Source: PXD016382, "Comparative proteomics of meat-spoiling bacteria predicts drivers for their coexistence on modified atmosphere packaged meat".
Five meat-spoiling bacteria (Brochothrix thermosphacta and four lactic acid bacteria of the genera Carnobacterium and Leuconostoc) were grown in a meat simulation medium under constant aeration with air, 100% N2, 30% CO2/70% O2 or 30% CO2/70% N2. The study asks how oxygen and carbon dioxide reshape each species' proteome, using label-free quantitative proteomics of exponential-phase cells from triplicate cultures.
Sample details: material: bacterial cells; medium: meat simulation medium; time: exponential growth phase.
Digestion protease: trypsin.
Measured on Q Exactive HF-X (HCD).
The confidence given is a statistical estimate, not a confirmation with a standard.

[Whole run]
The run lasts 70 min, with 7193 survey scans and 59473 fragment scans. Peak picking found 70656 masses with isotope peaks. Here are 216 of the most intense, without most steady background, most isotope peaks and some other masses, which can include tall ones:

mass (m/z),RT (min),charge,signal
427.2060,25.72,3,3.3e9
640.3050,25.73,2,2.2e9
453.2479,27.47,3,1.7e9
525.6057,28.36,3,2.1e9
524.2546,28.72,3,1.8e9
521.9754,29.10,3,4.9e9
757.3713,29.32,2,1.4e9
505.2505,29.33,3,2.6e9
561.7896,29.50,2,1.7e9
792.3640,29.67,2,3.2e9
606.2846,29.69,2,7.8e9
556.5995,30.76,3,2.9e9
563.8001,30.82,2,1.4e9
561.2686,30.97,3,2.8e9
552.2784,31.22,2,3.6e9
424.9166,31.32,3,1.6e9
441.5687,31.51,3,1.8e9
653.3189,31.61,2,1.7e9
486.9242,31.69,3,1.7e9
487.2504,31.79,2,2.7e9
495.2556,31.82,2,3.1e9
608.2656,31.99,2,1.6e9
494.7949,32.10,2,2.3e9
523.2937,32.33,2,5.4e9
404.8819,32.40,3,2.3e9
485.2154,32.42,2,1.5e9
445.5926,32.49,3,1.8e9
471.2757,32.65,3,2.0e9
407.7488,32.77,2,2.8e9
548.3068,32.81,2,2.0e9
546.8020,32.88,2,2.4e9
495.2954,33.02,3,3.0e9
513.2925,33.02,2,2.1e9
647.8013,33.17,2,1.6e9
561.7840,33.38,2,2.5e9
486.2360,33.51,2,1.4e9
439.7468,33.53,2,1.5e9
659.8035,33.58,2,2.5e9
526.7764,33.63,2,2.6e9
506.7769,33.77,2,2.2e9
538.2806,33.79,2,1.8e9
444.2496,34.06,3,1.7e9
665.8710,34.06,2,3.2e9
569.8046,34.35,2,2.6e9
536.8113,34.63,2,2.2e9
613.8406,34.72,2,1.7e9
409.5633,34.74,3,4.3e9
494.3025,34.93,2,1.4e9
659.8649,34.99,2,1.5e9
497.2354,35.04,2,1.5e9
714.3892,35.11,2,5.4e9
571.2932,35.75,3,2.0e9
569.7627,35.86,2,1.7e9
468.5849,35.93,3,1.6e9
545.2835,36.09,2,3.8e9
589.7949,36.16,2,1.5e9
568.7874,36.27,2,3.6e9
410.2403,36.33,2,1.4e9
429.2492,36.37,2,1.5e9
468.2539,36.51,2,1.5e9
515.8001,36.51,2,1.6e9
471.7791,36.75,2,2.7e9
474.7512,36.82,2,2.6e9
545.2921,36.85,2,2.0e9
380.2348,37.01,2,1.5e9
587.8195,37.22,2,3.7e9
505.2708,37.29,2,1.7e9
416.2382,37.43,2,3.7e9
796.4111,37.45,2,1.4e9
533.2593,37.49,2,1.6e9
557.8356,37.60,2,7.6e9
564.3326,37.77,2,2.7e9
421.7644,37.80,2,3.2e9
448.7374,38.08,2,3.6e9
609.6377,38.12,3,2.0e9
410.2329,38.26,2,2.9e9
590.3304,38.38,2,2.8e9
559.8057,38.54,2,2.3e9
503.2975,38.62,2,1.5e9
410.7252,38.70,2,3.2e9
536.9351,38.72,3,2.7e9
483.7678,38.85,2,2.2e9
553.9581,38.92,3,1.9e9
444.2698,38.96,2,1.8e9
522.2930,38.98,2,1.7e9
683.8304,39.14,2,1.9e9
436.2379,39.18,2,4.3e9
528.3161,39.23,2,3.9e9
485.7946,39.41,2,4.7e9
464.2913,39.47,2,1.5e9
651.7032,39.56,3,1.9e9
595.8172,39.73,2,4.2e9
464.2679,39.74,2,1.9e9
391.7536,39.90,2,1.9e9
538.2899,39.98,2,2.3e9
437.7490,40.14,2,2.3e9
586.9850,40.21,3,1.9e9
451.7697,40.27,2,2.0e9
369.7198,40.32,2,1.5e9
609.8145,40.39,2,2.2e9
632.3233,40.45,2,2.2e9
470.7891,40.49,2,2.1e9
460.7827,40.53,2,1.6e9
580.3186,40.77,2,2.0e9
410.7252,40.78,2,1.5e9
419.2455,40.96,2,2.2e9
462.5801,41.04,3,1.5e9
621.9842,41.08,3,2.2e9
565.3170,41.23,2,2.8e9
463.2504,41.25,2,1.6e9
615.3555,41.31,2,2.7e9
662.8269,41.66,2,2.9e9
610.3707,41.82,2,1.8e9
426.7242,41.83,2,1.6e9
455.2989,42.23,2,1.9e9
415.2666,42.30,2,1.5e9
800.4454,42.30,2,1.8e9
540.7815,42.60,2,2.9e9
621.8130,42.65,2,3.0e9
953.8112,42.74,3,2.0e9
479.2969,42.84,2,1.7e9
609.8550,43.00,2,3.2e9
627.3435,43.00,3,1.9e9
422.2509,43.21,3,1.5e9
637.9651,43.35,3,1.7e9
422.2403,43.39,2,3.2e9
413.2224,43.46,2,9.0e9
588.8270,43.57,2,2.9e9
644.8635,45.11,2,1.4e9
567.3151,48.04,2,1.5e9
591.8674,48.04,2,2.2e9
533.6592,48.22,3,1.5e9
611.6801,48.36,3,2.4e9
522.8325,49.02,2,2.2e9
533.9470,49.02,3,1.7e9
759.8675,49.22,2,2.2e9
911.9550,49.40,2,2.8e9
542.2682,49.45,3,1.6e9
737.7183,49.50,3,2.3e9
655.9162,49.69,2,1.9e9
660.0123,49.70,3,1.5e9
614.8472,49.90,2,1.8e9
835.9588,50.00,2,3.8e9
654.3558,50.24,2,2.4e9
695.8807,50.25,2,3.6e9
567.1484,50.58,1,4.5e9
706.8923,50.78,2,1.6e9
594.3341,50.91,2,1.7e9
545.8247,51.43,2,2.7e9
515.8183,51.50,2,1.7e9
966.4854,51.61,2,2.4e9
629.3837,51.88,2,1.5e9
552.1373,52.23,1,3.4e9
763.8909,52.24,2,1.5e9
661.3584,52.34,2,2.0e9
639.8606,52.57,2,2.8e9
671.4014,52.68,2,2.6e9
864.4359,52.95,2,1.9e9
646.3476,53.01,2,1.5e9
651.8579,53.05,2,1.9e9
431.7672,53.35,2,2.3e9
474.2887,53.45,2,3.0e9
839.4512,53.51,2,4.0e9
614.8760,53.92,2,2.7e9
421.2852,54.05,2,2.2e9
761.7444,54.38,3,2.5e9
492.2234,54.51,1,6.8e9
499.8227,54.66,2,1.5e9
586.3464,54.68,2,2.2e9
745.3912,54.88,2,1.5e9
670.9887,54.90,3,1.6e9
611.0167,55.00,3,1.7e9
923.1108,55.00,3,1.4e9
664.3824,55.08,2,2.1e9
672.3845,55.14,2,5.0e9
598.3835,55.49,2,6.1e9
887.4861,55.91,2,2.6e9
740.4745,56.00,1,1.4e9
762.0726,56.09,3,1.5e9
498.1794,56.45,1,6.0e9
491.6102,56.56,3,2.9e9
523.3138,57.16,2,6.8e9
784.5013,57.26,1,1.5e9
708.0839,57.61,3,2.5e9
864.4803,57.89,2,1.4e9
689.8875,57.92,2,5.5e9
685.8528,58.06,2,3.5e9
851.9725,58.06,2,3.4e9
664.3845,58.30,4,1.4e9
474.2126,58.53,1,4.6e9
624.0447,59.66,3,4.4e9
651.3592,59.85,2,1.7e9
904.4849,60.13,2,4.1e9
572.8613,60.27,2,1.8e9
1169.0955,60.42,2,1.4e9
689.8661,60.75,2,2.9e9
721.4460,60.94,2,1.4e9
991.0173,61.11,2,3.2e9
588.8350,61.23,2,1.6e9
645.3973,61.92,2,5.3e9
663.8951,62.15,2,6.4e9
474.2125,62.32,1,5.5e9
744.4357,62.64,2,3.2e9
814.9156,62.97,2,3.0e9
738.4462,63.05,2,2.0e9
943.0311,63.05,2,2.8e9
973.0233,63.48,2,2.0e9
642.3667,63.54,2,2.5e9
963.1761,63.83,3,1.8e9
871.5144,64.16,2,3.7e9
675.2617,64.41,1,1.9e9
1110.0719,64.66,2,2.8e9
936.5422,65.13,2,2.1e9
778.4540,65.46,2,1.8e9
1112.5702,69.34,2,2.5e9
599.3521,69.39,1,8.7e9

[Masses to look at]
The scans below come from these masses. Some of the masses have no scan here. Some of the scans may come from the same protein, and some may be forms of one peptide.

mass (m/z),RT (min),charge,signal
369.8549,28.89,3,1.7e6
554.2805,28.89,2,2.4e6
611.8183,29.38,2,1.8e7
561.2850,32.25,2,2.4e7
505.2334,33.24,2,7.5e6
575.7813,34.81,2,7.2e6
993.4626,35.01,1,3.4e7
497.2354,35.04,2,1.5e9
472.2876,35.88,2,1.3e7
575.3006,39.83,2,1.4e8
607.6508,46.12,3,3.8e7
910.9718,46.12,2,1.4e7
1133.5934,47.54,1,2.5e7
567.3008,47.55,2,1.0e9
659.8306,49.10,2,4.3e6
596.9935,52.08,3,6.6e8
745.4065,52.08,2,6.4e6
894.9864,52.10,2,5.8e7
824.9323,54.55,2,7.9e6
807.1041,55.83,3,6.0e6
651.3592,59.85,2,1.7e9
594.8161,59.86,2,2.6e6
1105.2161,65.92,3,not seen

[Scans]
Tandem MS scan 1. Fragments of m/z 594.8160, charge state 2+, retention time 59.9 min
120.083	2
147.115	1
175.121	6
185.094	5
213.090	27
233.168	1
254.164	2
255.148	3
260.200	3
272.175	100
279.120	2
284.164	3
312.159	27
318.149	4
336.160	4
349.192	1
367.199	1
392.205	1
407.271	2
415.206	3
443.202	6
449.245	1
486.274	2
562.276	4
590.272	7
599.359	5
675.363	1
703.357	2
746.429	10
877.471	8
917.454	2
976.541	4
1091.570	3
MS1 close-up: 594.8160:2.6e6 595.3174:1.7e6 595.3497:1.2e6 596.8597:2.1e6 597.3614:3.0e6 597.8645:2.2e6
Assigned peaks: 175.12 y1 +R, 272.18 y2 +P, 486.27 y4 +VD, 599.36 y5 +I, 746.43 y6 +F, 877.47 y7 +M, 976.54 y8 +V, 1091.57 y9 +D, 213.09 b2 +PD, 312.16 b3 +V, 443.20 b4 +M, 590.27 b5 +F, 703.36 b6 +I, 917.45 b8 +VD, 254.16 y2-H2O, 255.15 y2-NH3, 185.09 a2, 284.16 a3, 415.21 a4, 562.28 a5, 675.36 a6, 279.12 internal MF, 392.21 internal MFI, 120.08 Imm-F
Top candidate: PDVMFIVDPR - high, 99%

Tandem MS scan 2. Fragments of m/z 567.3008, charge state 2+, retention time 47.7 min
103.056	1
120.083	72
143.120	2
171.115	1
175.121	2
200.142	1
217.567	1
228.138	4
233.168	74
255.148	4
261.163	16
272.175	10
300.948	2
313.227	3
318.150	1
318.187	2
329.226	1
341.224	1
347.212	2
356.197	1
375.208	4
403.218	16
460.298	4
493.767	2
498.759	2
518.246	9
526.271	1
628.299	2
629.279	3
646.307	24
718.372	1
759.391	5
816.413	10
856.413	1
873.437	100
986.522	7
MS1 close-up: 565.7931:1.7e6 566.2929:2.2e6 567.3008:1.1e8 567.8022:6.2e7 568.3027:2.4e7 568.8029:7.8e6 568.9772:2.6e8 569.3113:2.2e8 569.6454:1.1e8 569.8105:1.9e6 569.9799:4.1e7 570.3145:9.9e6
Assigned peaks: 175.12 y1 +R, 272.18 y2 +P, 403.22 y3 +M, 518.25 y4 +D, 646.31 y5 +Q, 759.39 y6 +I, 816.41 y7 +G, 873.44 y8 +G, 986.52 y9 +L, 493.77 y9(2+), 261.16 b2 +FL, 318.19 b3 +G, 375.21 b4 +G, 255.15 y2-NH3, 628.30 y5-H2O, 629.28 y5-NH3, 856.41 y8-NH3, 233.17 a2, 347.21 a4, 143.12 internal LG-CO, 171.12 internal LG, 228.14 internal LGG, 341.22 internal LGGI, 356.20 internal GGIQ, 120.08 Imm-F
Top candidate: FLGGIQDMPR - high, 99%

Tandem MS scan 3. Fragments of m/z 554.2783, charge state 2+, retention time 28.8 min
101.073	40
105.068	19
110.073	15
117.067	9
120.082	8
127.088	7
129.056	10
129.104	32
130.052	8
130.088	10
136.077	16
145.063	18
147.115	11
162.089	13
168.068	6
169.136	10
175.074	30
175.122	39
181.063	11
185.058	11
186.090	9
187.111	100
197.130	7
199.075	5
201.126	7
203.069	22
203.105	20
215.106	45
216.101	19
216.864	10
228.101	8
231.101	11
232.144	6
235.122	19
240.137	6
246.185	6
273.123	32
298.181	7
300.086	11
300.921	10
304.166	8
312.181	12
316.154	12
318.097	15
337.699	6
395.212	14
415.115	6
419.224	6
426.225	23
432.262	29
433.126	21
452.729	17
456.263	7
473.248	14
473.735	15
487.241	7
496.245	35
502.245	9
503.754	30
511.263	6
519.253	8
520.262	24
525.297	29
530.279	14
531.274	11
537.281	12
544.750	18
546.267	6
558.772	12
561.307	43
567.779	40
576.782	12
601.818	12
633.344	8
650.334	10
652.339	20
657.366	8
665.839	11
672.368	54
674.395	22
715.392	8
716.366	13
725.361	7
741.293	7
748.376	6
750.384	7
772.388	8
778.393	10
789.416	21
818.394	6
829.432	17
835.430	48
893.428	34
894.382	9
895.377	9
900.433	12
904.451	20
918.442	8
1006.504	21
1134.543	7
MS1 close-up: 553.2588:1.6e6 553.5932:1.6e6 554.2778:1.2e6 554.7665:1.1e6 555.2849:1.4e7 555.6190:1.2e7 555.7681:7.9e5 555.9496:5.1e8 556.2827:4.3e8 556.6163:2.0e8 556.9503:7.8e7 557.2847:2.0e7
Assigned peaks: 175.12 y1 +R, 312.18 y2 +H, 426.23 y3 +N, 525.30 y4 +V, 672.37 y5 +F, 835.43 y6 +Y, 145.06 b2 +SG, 273.12 b3 +Q, 473.74 y7-NH3(2+), 502.25 y8-NH3(2+), 117.07 a2, 101.07 Imm-Q, 110.07 Imm-H, 120.08 Imm-F, 136.08 Imm-Y
Top candidate: SGQYFVNHR - high, 99%

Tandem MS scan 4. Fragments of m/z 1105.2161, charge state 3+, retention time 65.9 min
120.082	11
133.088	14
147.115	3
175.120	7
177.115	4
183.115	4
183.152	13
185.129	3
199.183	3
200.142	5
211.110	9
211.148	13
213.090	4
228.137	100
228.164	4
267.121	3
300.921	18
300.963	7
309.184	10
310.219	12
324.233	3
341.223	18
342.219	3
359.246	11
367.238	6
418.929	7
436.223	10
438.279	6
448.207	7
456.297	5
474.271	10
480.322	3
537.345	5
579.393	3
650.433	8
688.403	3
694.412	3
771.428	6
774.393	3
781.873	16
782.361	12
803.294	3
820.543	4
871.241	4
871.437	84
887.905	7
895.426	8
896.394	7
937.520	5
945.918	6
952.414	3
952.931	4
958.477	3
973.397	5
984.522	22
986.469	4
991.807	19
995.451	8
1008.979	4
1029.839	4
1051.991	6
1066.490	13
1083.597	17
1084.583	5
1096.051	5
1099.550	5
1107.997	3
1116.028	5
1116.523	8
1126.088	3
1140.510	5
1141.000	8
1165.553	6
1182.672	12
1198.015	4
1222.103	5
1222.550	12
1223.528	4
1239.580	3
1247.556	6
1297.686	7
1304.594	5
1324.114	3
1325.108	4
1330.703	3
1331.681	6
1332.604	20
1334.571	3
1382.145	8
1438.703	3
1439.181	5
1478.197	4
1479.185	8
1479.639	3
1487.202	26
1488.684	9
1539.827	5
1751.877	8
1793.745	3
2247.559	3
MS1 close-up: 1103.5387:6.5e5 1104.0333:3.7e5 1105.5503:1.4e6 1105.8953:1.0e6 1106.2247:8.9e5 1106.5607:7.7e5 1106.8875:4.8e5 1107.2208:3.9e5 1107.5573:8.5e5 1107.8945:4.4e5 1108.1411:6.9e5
Assigned peaks: 175.12 y1 +R, 359.25 y3 +AI, 474.27 y4 +D, 774.39 y7 +AND, 871.44 y8 +P, 436.22 y8(2+), 984.52 y9 +I, 1083.60 y10 +V, 1182.67 y11 +V, 1297.69 y12 +D, 1539.83 y14 +EI, 1751.88 y16 +PD, 952.93 y17(2+) +D[+37.9469], 1140.51 y20(2+) +TNC[+57.0215], 1198.02 y21(2+) +D, 1247.56 y22(2+) +V, 1332.60 y24(2+) +GI, 1382.15 y25(2+) +V, 1438.70 y26(2+) +I, 1487.20 y27(2+) +P, 991.81 y27(3+), 228.14 b2 +LN, 341.22 b3 +I, 438.28 b4 +P, 650.43 b6 +IV, 820.54 b8 +GI, 342.22 y3-NH3, 1324.11 y24-NH3(2+), 1478.20 y27-H2O(2+), 211.11 b2-NH3, 200.14 a2, 1099.55 parent-NH3(3+), 183.15 internal IP-CO, 185.13 internal AI, 211.15 internal IP, 213.09 internal PD, 310.22 internal PIV, 324.23 internal IPI, 367.24 internal PIVG, 480.32 internal PIVGI, 579.39 internal PIVGIV
Top candidate: LNIPIVGIVDTNC[+57.0215]DPDEIDVVIPANDDAIR, carrying a calcium ion in place of two protons (+37.947 Da) at an undetermined site - fairly high, 90%

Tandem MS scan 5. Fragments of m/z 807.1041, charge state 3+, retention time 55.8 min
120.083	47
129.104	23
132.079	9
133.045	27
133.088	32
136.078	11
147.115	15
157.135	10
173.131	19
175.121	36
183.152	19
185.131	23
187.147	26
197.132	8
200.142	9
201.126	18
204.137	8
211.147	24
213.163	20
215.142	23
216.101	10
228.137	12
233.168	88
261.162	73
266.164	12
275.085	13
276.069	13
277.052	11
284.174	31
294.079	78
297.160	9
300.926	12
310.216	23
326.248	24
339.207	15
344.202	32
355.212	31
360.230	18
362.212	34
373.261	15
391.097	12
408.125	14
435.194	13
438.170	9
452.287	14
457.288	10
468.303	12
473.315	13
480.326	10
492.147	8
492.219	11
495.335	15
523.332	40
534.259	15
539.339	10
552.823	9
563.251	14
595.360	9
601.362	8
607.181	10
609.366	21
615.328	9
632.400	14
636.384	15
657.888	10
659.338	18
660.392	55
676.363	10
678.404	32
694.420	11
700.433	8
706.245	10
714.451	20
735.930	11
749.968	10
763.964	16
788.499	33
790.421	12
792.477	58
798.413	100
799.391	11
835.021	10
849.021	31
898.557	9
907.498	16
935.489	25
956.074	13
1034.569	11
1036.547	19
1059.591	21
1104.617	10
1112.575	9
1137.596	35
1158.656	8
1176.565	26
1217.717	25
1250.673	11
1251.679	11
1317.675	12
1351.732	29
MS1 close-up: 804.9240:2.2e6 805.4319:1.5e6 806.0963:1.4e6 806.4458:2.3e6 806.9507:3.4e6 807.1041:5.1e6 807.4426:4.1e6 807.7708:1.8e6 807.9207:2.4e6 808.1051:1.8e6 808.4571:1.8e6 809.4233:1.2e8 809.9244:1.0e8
Assigned peaks: 294.08 y2 +C[+57.0215]D, 408.13 y3 +N, 185.13 b2 +IA, 552.82 b10(2+), 1217.72 b11 +I, 609.37 b11(2+), 657.89 b12(2+) +P, 763.96 b14(2+) +IV, 792.48 b15(2+) +G, 849.02 b16(2+) +I, 898.56 b17(2+) +V, 956.07 b18(2+) +D, 276.07 y2-H2O, 391.10 y3-NH3, 492.15 y4-NH3, 607.18 y5-NH3, 706.25 y6-NH3, 157.14 a2, 133.05 Imm-C(cam)
Top candidate: IAVQEAHKLNIPIVGIVDTNC[+57.0215]D - high, 99%

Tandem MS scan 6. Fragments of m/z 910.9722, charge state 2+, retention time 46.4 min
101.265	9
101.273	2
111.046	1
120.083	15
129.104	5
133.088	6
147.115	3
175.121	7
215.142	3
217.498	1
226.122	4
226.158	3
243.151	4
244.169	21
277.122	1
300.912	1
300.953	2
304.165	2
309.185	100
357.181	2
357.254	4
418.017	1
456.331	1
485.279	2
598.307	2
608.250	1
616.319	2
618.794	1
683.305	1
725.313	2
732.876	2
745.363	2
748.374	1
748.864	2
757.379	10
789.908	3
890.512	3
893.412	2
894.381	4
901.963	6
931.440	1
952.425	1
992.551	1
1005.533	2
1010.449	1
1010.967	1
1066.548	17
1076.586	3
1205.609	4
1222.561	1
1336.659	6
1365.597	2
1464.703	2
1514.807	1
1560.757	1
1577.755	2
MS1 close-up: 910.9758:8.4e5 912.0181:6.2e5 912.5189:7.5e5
Assigned peaks: 147.12 y1 +K, 244.17 y2 +P, 357.25 y3 +L, 456.33 y4 +V, 890.51 y8, 1005.53 y9 +D, 1076.59 y10 +A, 1205.61 y11 +E, 1336.66 y12 +M, 732.88 y13(2+) +K, 789.91 y14(2+) +N, 357.18 b3 +EIN, 485.28 b4 +K, 616.32 b5 +M, 745.36 b6 +E, 931.44 b8 +AD, 618.79 b11(2+) +GTF, 1365.60 b12 +E, 683.31 b12(2+), 1464.70 b13 +V, 1577.76 b14 +L, 129.10 y1-H2O, 226.16 y2-H2O, 1560.76 y14-H2O, 598.31 b5-H2O, 215.14 a2, 901.96 parent-H2O(2+), 120.08 Imm-F
Top candidate: EINKMEADGTFEVLPK - high, 99%

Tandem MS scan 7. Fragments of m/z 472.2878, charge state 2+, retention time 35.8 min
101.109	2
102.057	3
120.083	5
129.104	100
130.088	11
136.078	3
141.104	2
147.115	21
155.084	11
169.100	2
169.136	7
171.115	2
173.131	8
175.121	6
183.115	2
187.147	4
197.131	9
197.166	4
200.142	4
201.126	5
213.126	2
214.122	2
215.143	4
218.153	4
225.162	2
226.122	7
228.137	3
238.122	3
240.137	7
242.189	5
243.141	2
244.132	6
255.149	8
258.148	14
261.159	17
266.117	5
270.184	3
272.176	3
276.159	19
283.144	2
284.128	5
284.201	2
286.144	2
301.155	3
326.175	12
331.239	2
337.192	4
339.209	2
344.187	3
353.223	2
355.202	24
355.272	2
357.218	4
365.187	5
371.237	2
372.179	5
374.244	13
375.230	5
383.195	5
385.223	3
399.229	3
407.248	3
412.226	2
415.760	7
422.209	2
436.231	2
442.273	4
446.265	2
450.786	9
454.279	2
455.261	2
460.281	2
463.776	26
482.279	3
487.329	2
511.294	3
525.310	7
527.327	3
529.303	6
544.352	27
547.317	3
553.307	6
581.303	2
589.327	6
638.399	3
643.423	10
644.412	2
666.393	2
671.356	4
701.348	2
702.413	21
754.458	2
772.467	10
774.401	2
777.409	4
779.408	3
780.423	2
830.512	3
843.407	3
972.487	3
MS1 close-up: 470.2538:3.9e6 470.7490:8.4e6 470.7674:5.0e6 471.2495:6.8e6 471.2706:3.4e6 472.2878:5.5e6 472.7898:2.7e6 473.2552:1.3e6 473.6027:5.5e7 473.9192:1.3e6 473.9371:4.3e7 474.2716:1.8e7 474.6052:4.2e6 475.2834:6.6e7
Assigned peaks: 147.12 y1 +K, 261.16 y2 +N, 374.24 y3 +L, 487.33 y4 +I, 544.35 y5 +G, 643.42 y6 +V, 772.47 y7 +E, 301.16 b2 +[+43.0058]-KE, 129.10 y1-H2O, 130.09 y1-NH3, 244.13 y2-NH3, 357.22 y3-NH3, 527.33 y5-NH3, 754.46 y7-H2O, 283.14 b2-H2O, 284.13 b2-NH3, 383.20 b3-NH3, 553.31 b5-NH3, 666.39 b6-NH3, 463.78 parent-NH3(2+), 270.18 internal VGI, 284.20 internal GIL, 286.14 internal EVG, 399.23 internal EVGI, 101.11 Imm-K, 102.06 Imm-E
Top candidate: [+43.0058]-KEVGILNK - fairly high, 90%

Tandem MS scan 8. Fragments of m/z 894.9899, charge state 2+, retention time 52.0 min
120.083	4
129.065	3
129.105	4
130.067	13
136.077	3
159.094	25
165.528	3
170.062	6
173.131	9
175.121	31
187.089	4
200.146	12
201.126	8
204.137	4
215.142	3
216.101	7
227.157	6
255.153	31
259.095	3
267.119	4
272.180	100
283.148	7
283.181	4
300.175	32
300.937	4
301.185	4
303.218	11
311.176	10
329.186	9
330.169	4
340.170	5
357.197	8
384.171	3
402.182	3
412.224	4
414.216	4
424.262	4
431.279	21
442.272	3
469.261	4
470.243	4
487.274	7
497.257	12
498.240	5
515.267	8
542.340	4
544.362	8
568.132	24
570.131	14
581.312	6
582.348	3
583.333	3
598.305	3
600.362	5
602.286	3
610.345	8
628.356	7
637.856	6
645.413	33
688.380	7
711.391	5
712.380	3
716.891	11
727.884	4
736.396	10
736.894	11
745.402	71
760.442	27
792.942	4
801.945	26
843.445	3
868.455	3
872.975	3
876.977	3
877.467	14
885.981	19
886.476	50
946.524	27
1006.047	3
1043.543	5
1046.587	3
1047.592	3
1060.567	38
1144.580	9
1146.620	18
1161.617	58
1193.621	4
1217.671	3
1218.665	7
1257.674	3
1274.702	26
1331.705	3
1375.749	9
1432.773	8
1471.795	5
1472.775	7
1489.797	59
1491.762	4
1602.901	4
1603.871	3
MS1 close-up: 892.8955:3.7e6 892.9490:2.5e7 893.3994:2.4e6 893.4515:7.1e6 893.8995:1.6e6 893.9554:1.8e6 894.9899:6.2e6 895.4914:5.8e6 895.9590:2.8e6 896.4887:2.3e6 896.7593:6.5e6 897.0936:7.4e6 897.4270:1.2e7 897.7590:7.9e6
Assigned peaks: 175.12 y1 +R, 303.22 y2 +K, 431.28 y3 +Q, 544.36 y4 +I, 645.41 y5 +T, 760.44 y6 +D, 946.52 y7 +W, 1060.57 y8 +N, 1161.62 y9 +T, 581.31 y9(2+), 1274.70 y10 +L, 637.86 y10(2+), 1375.75 y11 +T, 688.38 y11(2+), 1432.77 y12 +G, 716.89 y12(2+), 1489.80 y13 +G, 745.40 y13(2+), 801.95 y14(2+) +L, 300.18 b2 +WL, 357.20 b3 +G, 414.22 b4 +G, 515.27 b5 +T, 628.36 b6 +L, 843.45 b8 +TN, 1043.54 y8-NH3, 1144.58 y9-NH3, 1257.67 y10-NH3, 1471.80 y13-H2O, 1472.78 y13-NH3, 736.40 y13-H2O(2+), 736.89 y13-NH3(2+), 792.94 y14-H2O(2+), 497.26 b5-H2O, 610.35 b6-H2O, 711.39 b7-H2O, 272.18 a2, 487.27 a5, 600.36 a6, 885.98 parent-H2O(2+), 886.48 parent-NH3(2+), 215.14 internal TL, 216.10 internal TN, 311.18 internal LTN-H2O, 329.19 internal LTN, 330.17 internal DTI, 384.17 internal TNW-H2O, 402.18 internal TNW, 159.09 Imm-W
Top candidate: WLGGTLTNWDTIQKR - high, 99%

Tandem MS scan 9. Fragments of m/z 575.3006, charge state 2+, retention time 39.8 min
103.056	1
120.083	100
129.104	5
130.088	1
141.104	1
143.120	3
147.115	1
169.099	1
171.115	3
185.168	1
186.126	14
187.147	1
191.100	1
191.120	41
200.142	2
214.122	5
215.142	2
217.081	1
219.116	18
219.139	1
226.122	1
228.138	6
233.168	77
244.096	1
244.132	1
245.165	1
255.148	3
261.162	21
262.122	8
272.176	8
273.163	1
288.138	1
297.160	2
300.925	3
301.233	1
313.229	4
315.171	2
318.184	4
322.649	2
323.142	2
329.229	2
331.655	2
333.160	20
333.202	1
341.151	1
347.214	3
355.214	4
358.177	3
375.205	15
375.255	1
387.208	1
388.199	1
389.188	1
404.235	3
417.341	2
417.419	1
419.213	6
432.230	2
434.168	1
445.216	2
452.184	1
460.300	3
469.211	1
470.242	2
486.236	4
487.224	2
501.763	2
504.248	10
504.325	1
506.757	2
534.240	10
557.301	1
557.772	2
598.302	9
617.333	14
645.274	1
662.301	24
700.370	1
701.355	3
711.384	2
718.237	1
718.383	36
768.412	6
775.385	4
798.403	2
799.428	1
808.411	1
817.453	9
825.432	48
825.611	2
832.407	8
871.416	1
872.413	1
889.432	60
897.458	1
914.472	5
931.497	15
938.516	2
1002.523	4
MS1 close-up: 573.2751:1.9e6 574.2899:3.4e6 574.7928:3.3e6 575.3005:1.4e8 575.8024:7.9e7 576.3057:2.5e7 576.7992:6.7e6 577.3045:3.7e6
Compared with scan 2, this peptide measures about 16.00 Da heavier. Shared peaks include that scan's b2, b3, b4 and y2. Shifted by that mass: that scan's y3 to 419.21, y4 to 534.24, y5 to 662.30, y6 to 775.39, y7 to 832.41.
Assigned peaks: 272.18 y2 +PR, 419.21 y3 +M[+15.9949], 534.24 y4 +D, 662.30 y5 +Q, 331.66 y5(2+), 775.39 y6 +I, 388.20 y6(2+), 832.41 y7 +G, 889.43 y8 +G, 445.22 y8(2+), 1002.52 y9 +L, 501.76 y9(2+), 261.16 b2 +FL, 318.18 b3 +G, 375.21 b4 +G, 255.15 y2-NH3, 355.21 y3-CH4SO, 470.24 y4-CH4SO, 598.30 y5-CH4SO, 645.27 y5-NH3, 322.65 y5-H2O(2+), 323.14 y5-NH3(2+), 711.38 y6-CH4SO, 768.41 y7-CH4SO, 825.43 y8-CH4SO, 871.42 y8-H2O, 872.41 y8-NH3, 938.52 y9-CH4SO, 233.17 a2, 347.21 a4, 143.12 internal LG-CO, 171.12 internal LG, 228.14 internal LGG, 244.10 internal QD, 120.08 Imm-F
Top candidate: FLGGIQDM[+15.9949]PR - high, 99%
Probable co-eluting peptide: AFNVTLENNK, 2+, precursor 575.31. Ions: 147.12 y1, 219.12 b2, 333.16 b3, 432.23 b4, 504.25 y4, 617.33 y5, 718.38 y6, 817.45 y7, 931.50 y8

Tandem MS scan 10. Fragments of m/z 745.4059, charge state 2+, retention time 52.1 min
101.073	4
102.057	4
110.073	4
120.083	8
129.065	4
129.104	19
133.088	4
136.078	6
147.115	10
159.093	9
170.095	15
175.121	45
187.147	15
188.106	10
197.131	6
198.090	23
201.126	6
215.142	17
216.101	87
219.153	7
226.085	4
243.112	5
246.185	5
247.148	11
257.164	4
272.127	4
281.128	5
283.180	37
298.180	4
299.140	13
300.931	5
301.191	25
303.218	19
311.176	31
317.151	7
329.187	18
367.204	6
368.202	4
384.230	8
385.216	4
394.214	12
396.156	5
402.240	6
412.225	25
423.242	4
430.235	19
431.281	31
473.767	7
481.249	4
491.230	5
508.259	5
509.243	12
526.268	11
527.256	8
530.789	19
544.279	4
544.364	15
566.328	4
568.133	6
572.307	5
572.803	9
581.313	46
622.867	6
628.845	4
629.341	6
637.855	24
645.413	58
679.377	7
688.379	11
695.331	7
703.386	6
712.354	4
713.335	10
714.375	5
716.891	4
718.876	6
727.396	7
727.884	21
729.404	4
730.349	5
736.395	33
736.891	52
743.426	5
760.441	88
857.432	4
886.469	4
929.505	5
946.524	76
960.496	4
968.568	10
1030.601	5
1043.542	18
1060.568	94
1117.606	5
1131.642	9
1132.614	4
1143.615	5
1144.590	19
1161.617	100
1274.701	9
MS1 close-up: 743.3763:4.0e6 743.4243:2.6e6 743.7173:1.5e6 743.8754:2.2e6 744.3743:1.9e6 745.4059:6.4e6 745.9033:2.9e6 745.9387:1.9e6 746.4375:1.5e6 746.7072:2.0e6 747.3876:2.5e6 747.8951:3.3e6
Compared with scan 8, this peptide measures about 299.17 Da lighter. The two peak together, so the shorter may have broken off the longer in the ion source. The peaks in common include scan 8's y7, y8, y9, y9(2+), y10, y10(2+), y11(2+) and y12(2+). Shifted by that mass: that scan's b5 to 216.10 (b3 here), b6 to 329.19 (b4 here), b8 to 544.28 (b6 here).
Assigned peaks: 175.12 y1 +R, 303.22 y2 +K, 431.28 y3 +Q, 544.36 y4 +I, 645.41 y5 +T, 760.44 y6 +D, 946.52 y7 +W, 473.77 y7(2+), 1060.57 y8 +N, 530.79 y8(2+), 1161.62 y9 +T, 581.31 y9(2+), 1274.70 y10 +L, 637.86 y10(2+), 688.38 y11(2+) +T, 716.89 y12(2+) +G, 216.10 b3 +GGT, 329.19 b4 +L, 430.24 b5 +T, 544.28 b6 +N, 929.51 y7-NH3, 1043.54 y8-NH3, 1143.62 y9-H2O, 1144.59 y9-NH3, 572.31 y9-H2O(2+), 572.80 y9-NH3(2+), 628.85 y10-H2O(2+), 629.34 y10-NH3(2+), 679.38 y11-H2O(2+), 198.09 b3-H2O, 311.18 b4-H2O, 412.23 b5-H2O, 526.27 b6-H2O, 527.26 b6-NH3, 712.35 b7-H2O, 713.34 b7-NH3, 188.11 a3, 301.19 a4, 402.24 a5, 736.40 parent-H2O(2+), 736.89 parent-NH3(2+), 187.15 internal TL-CO, 197.13 internal TL-H2O, 215.14 internal TL, 257.16 internal QK, 101.07 Imm-Q, 159.09 Imm-W
Top candidate: GGTLTNWDTIQKR - high, 99%

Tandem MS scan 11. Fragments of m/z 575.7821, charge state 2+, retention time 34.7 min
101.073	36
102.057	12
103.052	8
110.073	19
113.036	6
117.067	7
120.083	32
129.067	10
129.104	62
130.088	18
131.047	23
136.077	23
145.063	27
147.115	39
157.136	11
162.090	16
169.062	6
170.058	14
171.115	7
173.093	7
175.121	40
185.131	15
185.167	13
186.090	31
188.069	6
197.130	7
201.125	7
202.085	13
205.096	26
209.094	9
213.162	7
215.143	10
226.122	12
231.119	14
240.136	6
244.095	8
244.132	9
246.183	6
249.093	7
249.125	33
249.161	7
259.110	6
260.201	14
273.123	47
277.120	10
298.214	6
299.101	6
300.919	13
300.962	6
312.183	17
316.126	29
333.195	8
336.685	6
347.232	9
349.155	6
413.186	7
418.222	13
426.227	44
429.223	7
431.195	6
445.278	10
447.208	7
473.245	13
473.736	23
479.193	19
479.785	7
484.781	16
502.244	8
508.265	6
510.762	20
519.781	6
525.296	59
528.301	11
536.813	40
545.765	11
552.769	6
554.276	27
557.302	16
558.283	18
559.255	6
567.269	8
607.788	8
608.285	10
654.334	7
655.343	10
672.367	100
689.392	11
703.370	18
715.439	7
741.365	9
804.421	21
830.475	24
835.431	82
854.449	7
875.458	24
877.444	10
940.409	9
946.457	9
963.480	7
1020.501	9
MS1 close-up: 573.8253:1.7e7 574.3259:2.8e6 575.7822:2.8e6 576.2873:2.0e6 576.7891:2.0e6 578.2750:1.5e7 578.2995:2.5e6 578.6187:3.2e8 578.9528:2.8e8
Compared with scan 3, the neutral mass is about 43.01 Da heavier. The peaks in common include that scan's y1, y2, y3, y4, y5 and y6. Moved by the same mass: that scan's b2 to 188.07, b3 to 316.13.
Assigned peaks: 175.12 y1 +R, 312.18 y2 +H, 426.23 y3 +N, 525.30 y4 +V, 672.37 y5 +F, 336.69 y5(2+), 835.43 y6 +Y, 418.22 y6(2+), 510.76 y8(2+) +GQ, 131.05 b1 +[+43.0058]-S, 188.07 b2 +G, 316.13 b3 +Q, 479.19 b4 +Y, 508.27 y4-NH3, 655.34 y5-NH3, 946.46 y7-NH3, 473.74 y7-NH3(2+), 502.24 y8-NH3(2+), 170.06 b2-H2O, 299.10 b3-NH3, 103.05 a1, 567.27 parent-NH3(2+), 349.16 internal GQY, 101.07 Imm-Q, 110.07 Imm-H, 120.08 Imm-F, 136.08 Imm-Y
Top candidate: [+43.0058]-SGQYFVNHR - fairly high, 90%

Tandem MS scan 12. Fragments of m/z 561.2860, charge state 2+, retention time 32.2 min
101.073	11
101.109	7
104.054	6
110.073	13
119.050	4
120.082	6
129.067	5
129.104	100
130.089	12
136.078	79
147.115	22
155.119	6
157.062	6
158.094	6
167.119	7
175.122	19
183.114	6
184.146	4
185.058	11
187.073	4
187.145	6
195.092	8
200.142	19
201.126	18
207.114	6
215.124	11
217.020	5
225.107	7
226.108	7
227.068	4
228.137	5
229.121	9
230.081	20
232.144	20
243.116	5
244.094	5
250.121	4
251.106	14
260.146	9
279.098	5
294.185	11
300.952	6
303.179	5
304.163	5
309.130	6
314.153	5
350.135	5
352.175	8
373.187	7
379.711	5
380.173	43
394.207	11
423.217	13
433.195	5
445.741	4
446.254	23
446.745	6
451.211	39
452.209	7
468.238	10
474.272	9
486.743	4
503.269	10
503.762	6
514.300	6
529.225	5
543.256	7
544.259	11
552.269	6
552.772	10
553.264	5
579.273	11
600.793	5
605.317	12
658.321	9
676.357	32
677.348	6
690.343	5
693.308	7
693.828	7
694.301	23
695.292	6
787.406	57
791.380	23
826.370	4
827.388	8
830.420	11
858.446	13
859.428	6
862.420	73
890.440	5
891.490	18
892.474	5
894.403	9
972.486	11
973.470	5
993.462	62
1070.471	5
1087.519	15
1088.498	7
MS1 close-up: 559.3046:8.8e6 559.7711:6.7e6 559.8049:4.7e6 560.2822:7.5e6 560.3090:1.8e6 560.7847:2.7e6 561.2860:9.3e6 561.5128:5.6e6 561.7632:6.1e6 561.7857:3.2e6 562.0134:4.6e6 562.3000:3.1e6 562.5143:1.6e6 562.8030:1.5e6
Assigned peaks: 175.12 y1 +R, 232.14 y2 +G, 474.27 y4 +IE, 605.32 y5 +M, 676.36 y6 +A, 791.38 y7 +D, 862.42 y8 +A, 993.46 y9 +M, 260.15 b2 +KM, 158.09 y1-NH3, 243.12 b2-NH3, 314.15 b3-NH3, 250.12 b5-H2O(2+), 101.11 a1, 552.27 parent-H2O(2+), 552.77 parent-NH3(2+), 104.05 Imm-M
Top candidate: KMADAMIEGR - high, 99%

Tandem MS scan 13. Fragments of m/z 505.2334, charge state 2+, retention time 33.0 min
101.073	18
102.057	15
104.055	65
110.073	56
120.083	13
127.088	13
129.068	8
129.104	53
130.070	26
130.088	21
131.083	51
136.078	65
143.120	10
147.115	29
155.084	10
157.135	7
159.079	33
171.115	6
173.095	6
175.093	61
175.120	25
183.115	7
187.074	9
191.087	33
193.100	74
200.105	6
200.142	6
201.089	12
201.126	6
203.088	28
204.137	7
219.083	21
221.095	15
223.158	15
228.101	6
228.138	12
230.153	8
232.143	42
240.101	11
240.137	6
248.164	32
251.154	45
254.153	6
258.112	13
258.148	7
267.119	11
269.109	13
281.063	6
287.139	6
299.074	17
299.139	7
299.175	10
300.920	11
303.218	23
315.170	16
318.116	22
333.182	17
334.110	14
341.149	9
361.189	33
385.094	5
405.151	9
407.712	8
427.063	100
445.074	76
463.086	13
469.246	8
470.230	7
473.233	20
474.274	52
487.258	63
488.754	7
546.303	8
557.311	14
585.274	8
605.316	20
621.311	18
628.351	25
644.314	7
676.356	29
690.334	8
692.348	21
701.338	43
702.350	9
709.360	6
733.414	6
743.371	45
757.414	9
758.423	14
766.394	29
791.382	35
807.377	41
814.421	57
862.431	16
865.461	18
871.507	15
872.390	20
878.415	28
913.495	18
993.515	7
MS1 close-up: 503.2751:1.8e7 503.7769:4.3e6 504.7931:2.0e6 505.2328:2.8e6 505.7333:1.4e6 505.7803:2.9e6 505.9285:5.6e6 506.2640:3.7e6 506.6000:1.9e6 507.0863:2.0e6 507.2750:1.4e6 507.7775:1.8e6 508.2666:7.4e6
Against scan 12, the neutral mass is about 112.11 Da lighter. Recurring here: scan 12's y1, y2 and y4.
Assigned peaks: 175.12 y1 +R, 232.14 y2 +G, 361.19 y3 +E, 474.27 y4 +I, 621.31 y5 +M[+15.9949], 692.35 y6 +A, 807.38 y7 +D, 878.42 y8 +A, 203.09 b2 +MA, 318.12 b3 +D, 557.31 y5-CH4SO, 628.35 y6-CH4SO, 814.42 y8-CH4SO, 585.27 b6-CH4SO, 175.09 a2, 473.23 parent-CH4SO(2+), 258.11 internal ADA, 334.11 internal DAM[+15.9949], 405.15 internal ADAM[+15.9949], 102.06 Imm-E, 104.06 Imm-M
Top candidate: MADAM[+15.9949]IEGR - medium, 80%; M[+15.9949]ADAMIEGR - very low, 15%

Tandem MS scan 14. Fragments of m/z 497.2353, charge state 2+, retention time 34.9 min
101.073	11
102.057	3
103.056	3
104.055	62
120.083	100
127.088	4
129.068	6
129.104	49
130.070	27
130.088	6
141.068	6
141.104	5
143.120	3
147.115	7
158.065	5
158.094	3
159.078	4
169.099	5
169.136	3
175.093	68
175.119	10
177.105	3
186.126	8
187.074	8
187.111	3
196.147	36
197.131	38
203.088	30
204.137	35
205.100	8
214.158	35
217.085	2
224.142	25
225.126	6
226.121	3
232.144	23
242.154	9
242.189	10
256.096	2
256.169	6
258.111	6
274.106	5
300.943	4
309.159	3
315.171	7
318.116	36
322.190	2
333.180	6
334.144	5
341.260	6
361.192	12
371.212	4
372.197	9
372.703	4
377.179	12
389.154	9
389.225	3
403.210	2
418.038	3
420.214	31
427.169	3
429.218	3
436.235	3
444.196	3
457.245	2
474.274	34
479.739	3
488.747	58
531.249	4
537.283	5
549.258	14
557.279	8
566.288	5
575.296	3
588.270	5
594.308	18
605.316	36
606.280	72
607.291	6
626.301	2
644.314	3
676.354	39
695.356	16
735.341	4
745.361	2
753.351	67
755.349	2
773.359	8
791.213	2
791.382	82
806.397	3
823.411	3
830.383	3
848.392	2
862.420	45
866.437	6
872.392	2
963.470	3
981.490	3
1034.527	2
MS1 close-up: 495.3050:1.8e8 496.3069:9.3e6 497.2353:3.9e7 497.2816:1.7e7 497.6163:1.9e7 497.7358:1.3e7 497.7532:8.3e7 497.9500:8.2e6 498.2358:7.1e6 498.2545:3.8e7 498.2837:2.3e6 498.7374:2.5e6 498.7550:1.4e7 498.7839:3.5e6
Compared with scan 12, this peptide measures about 128.10 Da lighter. Recurring here: that scan's y1, y2, y4, y5, y6, y7 and y8.
Assigned peaks: 175.12 y1 +R, 232.14 y2 +G, 361.19 y3 +E, 474.27 y4 +I, 605.32 y5 +M, 676.35 y6 +A, 791.38 y7 +D, 862.42 y8 +A, 203.09 b2 +MA, 318.12 b3 +D, 389.15 b4 +A, 158.09 y1-NH3, 457.25 y4-NH3, 175.09 a2, 258.11 internal ADA, 102.06 Imm-E, 104.06 Imm-M
Top candidate: MADAMIEGR - high, 99%
Probable co-eluting peptide: QLFGESEGK, 2+, precursor 497.75. Ions: 147.12 y1, 204.14 y2, 242.15 b2, 333.18 y3, 389.23 b3, 420.21 y4, 549.26 y5, 606.28 y6, 753.35 y7, 848.39 b8, 866.44 y8

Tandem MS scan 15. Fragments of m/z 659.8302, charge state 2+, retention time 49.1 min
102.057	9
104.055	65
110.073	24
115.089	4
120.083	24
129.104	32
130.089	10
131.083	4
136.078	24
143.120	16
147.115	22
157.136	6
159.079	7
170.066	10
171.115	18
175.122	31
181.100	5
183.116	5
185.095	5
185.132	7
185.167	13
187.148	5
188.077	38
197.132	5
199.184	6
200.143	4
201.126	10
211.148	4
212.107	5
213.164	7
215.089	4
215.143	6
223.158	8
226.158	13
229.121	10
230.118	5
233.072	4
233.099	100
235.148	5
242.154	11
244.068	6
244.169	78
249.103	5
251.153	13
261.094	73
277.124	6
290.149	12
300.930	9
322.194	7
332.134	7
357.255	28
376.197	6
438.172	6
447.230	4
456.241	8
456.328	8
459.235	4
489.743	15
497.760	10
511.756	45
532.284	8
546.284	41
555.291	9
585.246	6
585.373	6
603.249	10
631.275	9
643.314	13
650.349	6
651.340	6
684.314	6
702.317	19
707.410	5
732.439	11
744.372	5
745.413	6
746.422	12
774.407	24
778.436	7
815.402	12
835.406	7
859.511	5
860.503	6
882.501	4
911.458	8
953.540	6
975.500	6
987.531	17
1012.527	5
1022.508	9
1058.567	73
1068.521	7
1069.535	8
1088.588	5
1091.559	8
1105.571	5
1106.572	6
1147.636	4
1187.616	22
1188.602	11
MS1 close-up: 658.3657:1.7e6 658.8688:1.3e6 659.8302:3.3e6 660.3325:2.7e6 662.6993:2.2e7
Assigned peaks: 147.12 y1 +K, 244.17 y2 +P, 357.26 y3 +L, 456.33 y4 +V, 585.37 y5 +E, 732.44 y6 +F, 987.53 y9 +D[-18.0106]GT, 1058.57 y10 +A, 1187.62 y11 +E, 261.09 b2 +ME, 332.13 b3 +A, 129.10 y1-H2O, 130.09 y1-NH3, 226.16 y2-H2O, 233.10 a2, 102.06 Imm-E, 104.06 Imm-M, 120.08 Imm-F
Top candidate: MEAD[-18.0106]GTFEVLPK - low, 45%; MEADGT[-18.0106]FEVLPK - low, 45%

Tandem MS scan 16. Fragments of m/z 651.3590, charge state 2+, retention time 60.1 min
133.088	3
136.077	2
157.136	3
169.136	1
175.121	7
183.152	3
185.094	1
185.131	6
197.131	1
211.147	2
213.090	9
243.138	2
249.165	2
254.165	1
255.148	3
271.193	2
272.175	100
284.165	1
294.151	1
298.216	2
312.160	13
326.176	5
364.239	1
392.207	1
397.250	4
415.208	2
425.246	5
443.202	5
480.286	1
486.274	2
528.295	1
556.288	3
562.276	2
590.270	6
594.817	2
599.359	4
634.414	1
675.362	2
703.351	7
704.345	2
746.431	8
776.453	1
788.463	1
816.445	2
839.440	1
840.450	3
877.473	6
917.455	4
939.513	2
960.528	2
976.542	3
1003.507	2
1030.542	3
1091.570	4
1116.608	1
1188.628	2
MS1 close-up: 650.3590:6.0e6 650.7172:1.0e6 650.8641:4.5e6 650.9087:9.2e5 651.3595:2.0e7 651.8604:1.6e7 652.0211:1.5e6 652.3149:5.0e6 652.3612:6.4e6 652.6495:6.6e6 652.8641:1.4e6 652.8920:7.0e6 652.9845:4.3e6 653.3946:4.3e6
Relative to scan 1, the neutral mass is about 113.09 Da heavier. The two peak together, so the shorter may have broken off the longer in the ion source. Recurring here: that scan's y1, y2, y4, y5, y6, y7, y8 and y9. Moved by the same mass: that scan's b2 to 326.18 (b3 here), b3 to 425.25 (b4 here), b4 to 556.29 (b5 here), b6 to 816.45 (b7 here), b8 to 1030.54 (b9 here).
Assigned peaks: 175.12 y1 +R, 272.18 y2 +P, 486.27 y4 +VD, 599.36 y5 +I, 746.43 y6 +F, 877.47 y7 +M, 976.54 y8 +V, 1091.57 y9 +D, 1188.63 y10 +P, 594.82 y10(2+), 211.15 b2 +IP, 326.18 b3 +D, 425.25 b4 +V, 556.29 b5 +M, 816.45 b7 +FI, 1030.54 b9 +VD, 254.17 y2-H2O, 255.15 y2-NH3, 183.15 a2, 397.25 a4, 528.30 a5, 185.09 internal PD-CO, 213.09 internal PD, 312.16 internal PDV, 392.21 internal MFI, 443.20 internal PDVM, 590.27 internal PDVMF
Top candidate: IPDVMFIVDPR - high, 99%

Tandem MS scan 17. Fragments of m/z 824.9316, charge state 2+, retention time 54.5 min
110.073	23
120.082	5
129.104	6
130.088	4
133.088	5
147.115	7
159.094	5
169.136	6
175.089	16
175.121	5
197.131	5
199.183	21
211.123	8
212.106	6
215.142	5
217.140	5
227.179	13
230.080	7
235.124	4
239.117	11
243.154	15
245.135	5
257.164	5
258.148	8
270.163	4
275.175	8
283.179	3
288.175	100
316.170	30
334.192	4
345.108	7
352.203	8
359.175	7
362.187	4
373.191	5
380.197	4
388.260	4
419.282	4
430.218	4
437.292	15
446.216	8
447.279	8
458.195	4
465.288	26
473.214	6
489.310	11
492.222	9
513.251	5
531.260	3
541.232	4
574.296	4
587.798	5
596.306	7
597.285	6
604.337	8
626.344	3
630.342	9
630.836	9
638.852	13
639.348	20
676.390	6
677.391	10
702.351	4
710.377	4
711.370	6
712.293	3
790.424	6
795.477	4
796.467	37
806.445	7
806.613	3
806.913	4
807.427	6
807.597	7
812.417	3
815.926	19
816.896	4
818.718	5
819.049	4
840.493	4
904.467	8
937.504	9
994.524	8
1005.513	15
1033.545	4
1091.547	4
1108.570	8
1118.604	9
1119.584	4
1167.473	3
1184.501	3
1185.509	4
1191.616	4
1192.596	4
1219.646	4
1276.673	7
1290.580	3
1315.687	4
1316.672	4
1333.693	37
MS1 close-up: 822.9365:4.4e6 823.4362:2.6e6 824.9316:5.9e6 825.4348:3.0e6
Assigned peaks: 147.12 y1 +K, 275.18 y2 +Q, 388.26 y3 +I, 489.31 y4 +T, 604.34 y5 +D, 790.42 y6 +W, 904.47 y7 +N, 1005.51 y8 +T, 1118.60 y9 +L, 1219.65 y10 +T, 1276.67 y11 +G, 1333.69 y12 +G, 316.17 b2 +W[+15.9949]L, 373.19 b3 +G, 430.22 b4 +G, 531.26 b5 +T, 129.10 y1-H2O, 130.09 y1-NH3, 257.16 y2-H2O, 258.15 y2-NH3, 1315.69 y12-H2O, 1316.67 y12-NH3, 513.25 b5-H2O, 626.34 b6-H2O, 175.09 a1, 288.18 a2, 815.93 parent-H2O(2+), 159.09 Imm-W
Top candidate: W[+15.9949]LGGTLTNWDTIQK - medium, 75%; other - very low, 25%

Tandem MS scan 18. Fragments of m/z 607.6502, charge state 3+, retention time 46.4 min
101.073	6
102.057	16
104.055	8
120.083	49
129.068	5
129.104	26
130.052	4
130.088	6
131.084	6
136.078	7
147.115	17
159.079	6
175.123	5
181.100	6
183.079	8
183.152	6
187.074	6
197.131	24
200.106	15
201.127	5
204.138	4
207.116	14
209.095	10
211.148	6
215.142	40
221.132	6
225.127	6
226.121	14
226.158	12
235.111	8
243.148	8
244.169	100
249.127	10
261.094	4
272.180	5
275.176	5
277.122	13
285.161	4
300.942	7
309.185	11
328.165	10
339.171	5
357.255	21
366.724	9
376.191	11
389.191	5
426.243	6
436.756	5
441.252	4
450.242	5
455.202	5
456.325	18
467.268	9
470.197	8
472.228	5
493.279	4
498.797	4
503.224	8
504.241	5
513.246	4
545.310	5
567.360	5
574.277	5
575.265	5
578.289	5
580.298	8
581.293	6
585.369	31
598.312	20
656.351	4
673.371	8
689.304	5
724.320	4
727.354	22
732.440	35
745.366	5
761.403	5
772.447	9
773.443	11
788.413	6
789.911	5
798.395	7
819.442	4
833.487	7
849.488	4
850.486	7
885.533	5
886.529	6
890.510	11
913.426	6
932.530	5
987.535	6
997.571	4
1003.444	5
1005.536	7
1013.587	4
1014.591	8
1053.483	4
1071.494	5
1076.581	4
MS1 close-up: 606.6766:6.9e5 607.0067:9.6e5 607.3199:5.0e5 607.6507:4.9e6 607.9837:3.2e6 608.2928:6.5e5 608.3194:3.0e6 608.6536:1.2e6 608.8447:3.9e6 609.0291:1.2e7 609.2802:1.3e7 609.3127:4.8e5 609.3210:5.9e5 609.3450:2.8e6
Same neutral mass as scan 6, at another charge and at about the same time. Recurring here: scan 6's y1, y2, y3, y4, y8, y9, y10 and y14(2+).
Assigned peaks: 147.12 y1 +K, 244.17 y2 +P, 357.26 y3 +L, 456.33 y4 +V, 585.37 y5 +E, 732.44 y6 +F, 366.72 y6(2+), 833.49 y7 +T, 890.51 y8 +G, 1005.54 y9 +D, 1076.58 y10 +A, 789.91 y14(2+), 745.37 b6, 129.10 y1-H2O, 130.09 y1-NH3, 226.16 y2-H2O, 567.36 y5-H2O, 436.76 y8-H2O(2+), 987.54 y9-H2O, 225.13 b2-H2O, 339.17 b3-H2O, 467.27 b4-H2O, 598.31 b5-H2O, 727.35 b6-H2O, 798.40 b7-H2O, 913.43 b8-H2O, 1071.49 b10-H2O, 102.06 a1, 215.14 a2, 131.08 internal GT-CO, 159.08 internal GT, 183.15 internal LP-CO, 187.07 internal AD, 211.15 internal LP, 221.13 internal TF-CO, 243.15 internal NK, 249.13 internal TF, 261.09 internal ME, 277.12 internal FE, 376.19 internal FEV, 389.19 internal KME, 104.06 Imm-M, 120.08 Imm-F
Top candidate: EINKMEADGTFEVLPK - high, 99%

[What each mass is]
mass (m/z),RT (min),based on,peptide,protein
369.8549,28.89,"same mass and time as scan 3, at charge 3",SGQYFVNHR,rpsB
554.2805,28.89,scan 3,SGQYFVNHR,rpsB
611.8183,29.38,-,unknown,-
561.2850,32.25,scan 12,KMADAMIEGR,rpsB
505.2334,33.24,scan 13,MADAM[+15.9949]IEGR (site uncertain),rpsB
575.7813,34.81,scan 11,[+43.0058]-SGQYFVNHR,rpsB
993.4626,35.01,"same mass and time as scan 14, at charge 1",MADAMIEGR,rpsB
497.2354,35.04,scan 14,MADAMIEGR,rpsB
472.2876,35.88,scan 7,[+43.0058]-KEVGILNK,rpsB
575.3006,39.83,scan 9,FLGGIQDM[+15.9949]PR,rpsB
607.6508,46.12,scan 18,EINKMEADGTFEVLPK,rpsB
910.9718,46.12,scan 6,EINKMEADGTFEVLPK,rpsB
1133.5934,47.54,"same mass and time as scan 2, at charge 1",FLGGIQDMPR,rpsB
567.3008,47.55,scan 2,FLGGIQDMPR,rpsB
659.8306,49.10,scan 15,MEAD[-18.0106]GTFEVLPK (site uncertain),rpsB
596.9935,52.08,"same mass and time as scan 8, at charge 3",WLGGTLTNWDTIQKR,rpsB
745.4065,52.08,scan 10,GGTLTNWDTIQKR,rpsB
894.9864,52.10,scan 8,WLGGTLTNWDTIQKR,rpsB
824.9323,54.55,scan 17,W[+15.9949]LGGTLTNWDTIQK (uncertain),"rpsB, if the peptide is right"
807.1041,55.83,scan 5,IAVQEAHKLNIPIVGIVDTNC[+57.0215]D,rpsB
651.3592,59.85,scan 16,IPDVMFIVDPR,rpsB
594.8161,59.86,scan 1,PDVMFIVDPR,rpsB
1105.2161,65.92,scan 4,LNIPIVGIVDTNC[+57.0215]DPDEIDVVIPANDDAIR with a calcium ion in place of two protons (+37.947 Da) (unlocalised),rpsB

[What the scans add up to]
- Scans 1, 2, 3, 4, 5, 6, 7, 8, 9, 10, 11, 12, 13, 14, 15, 16 and 18: 13 peptides of Small ribosomal subunit protein uS2 (rpsB, A0A2R7ZZQ9). These scans cover residues 87-110, 116-139, 147-167, 171-208 and 216-225 of its 263 residues. Scan 17 may belong here too.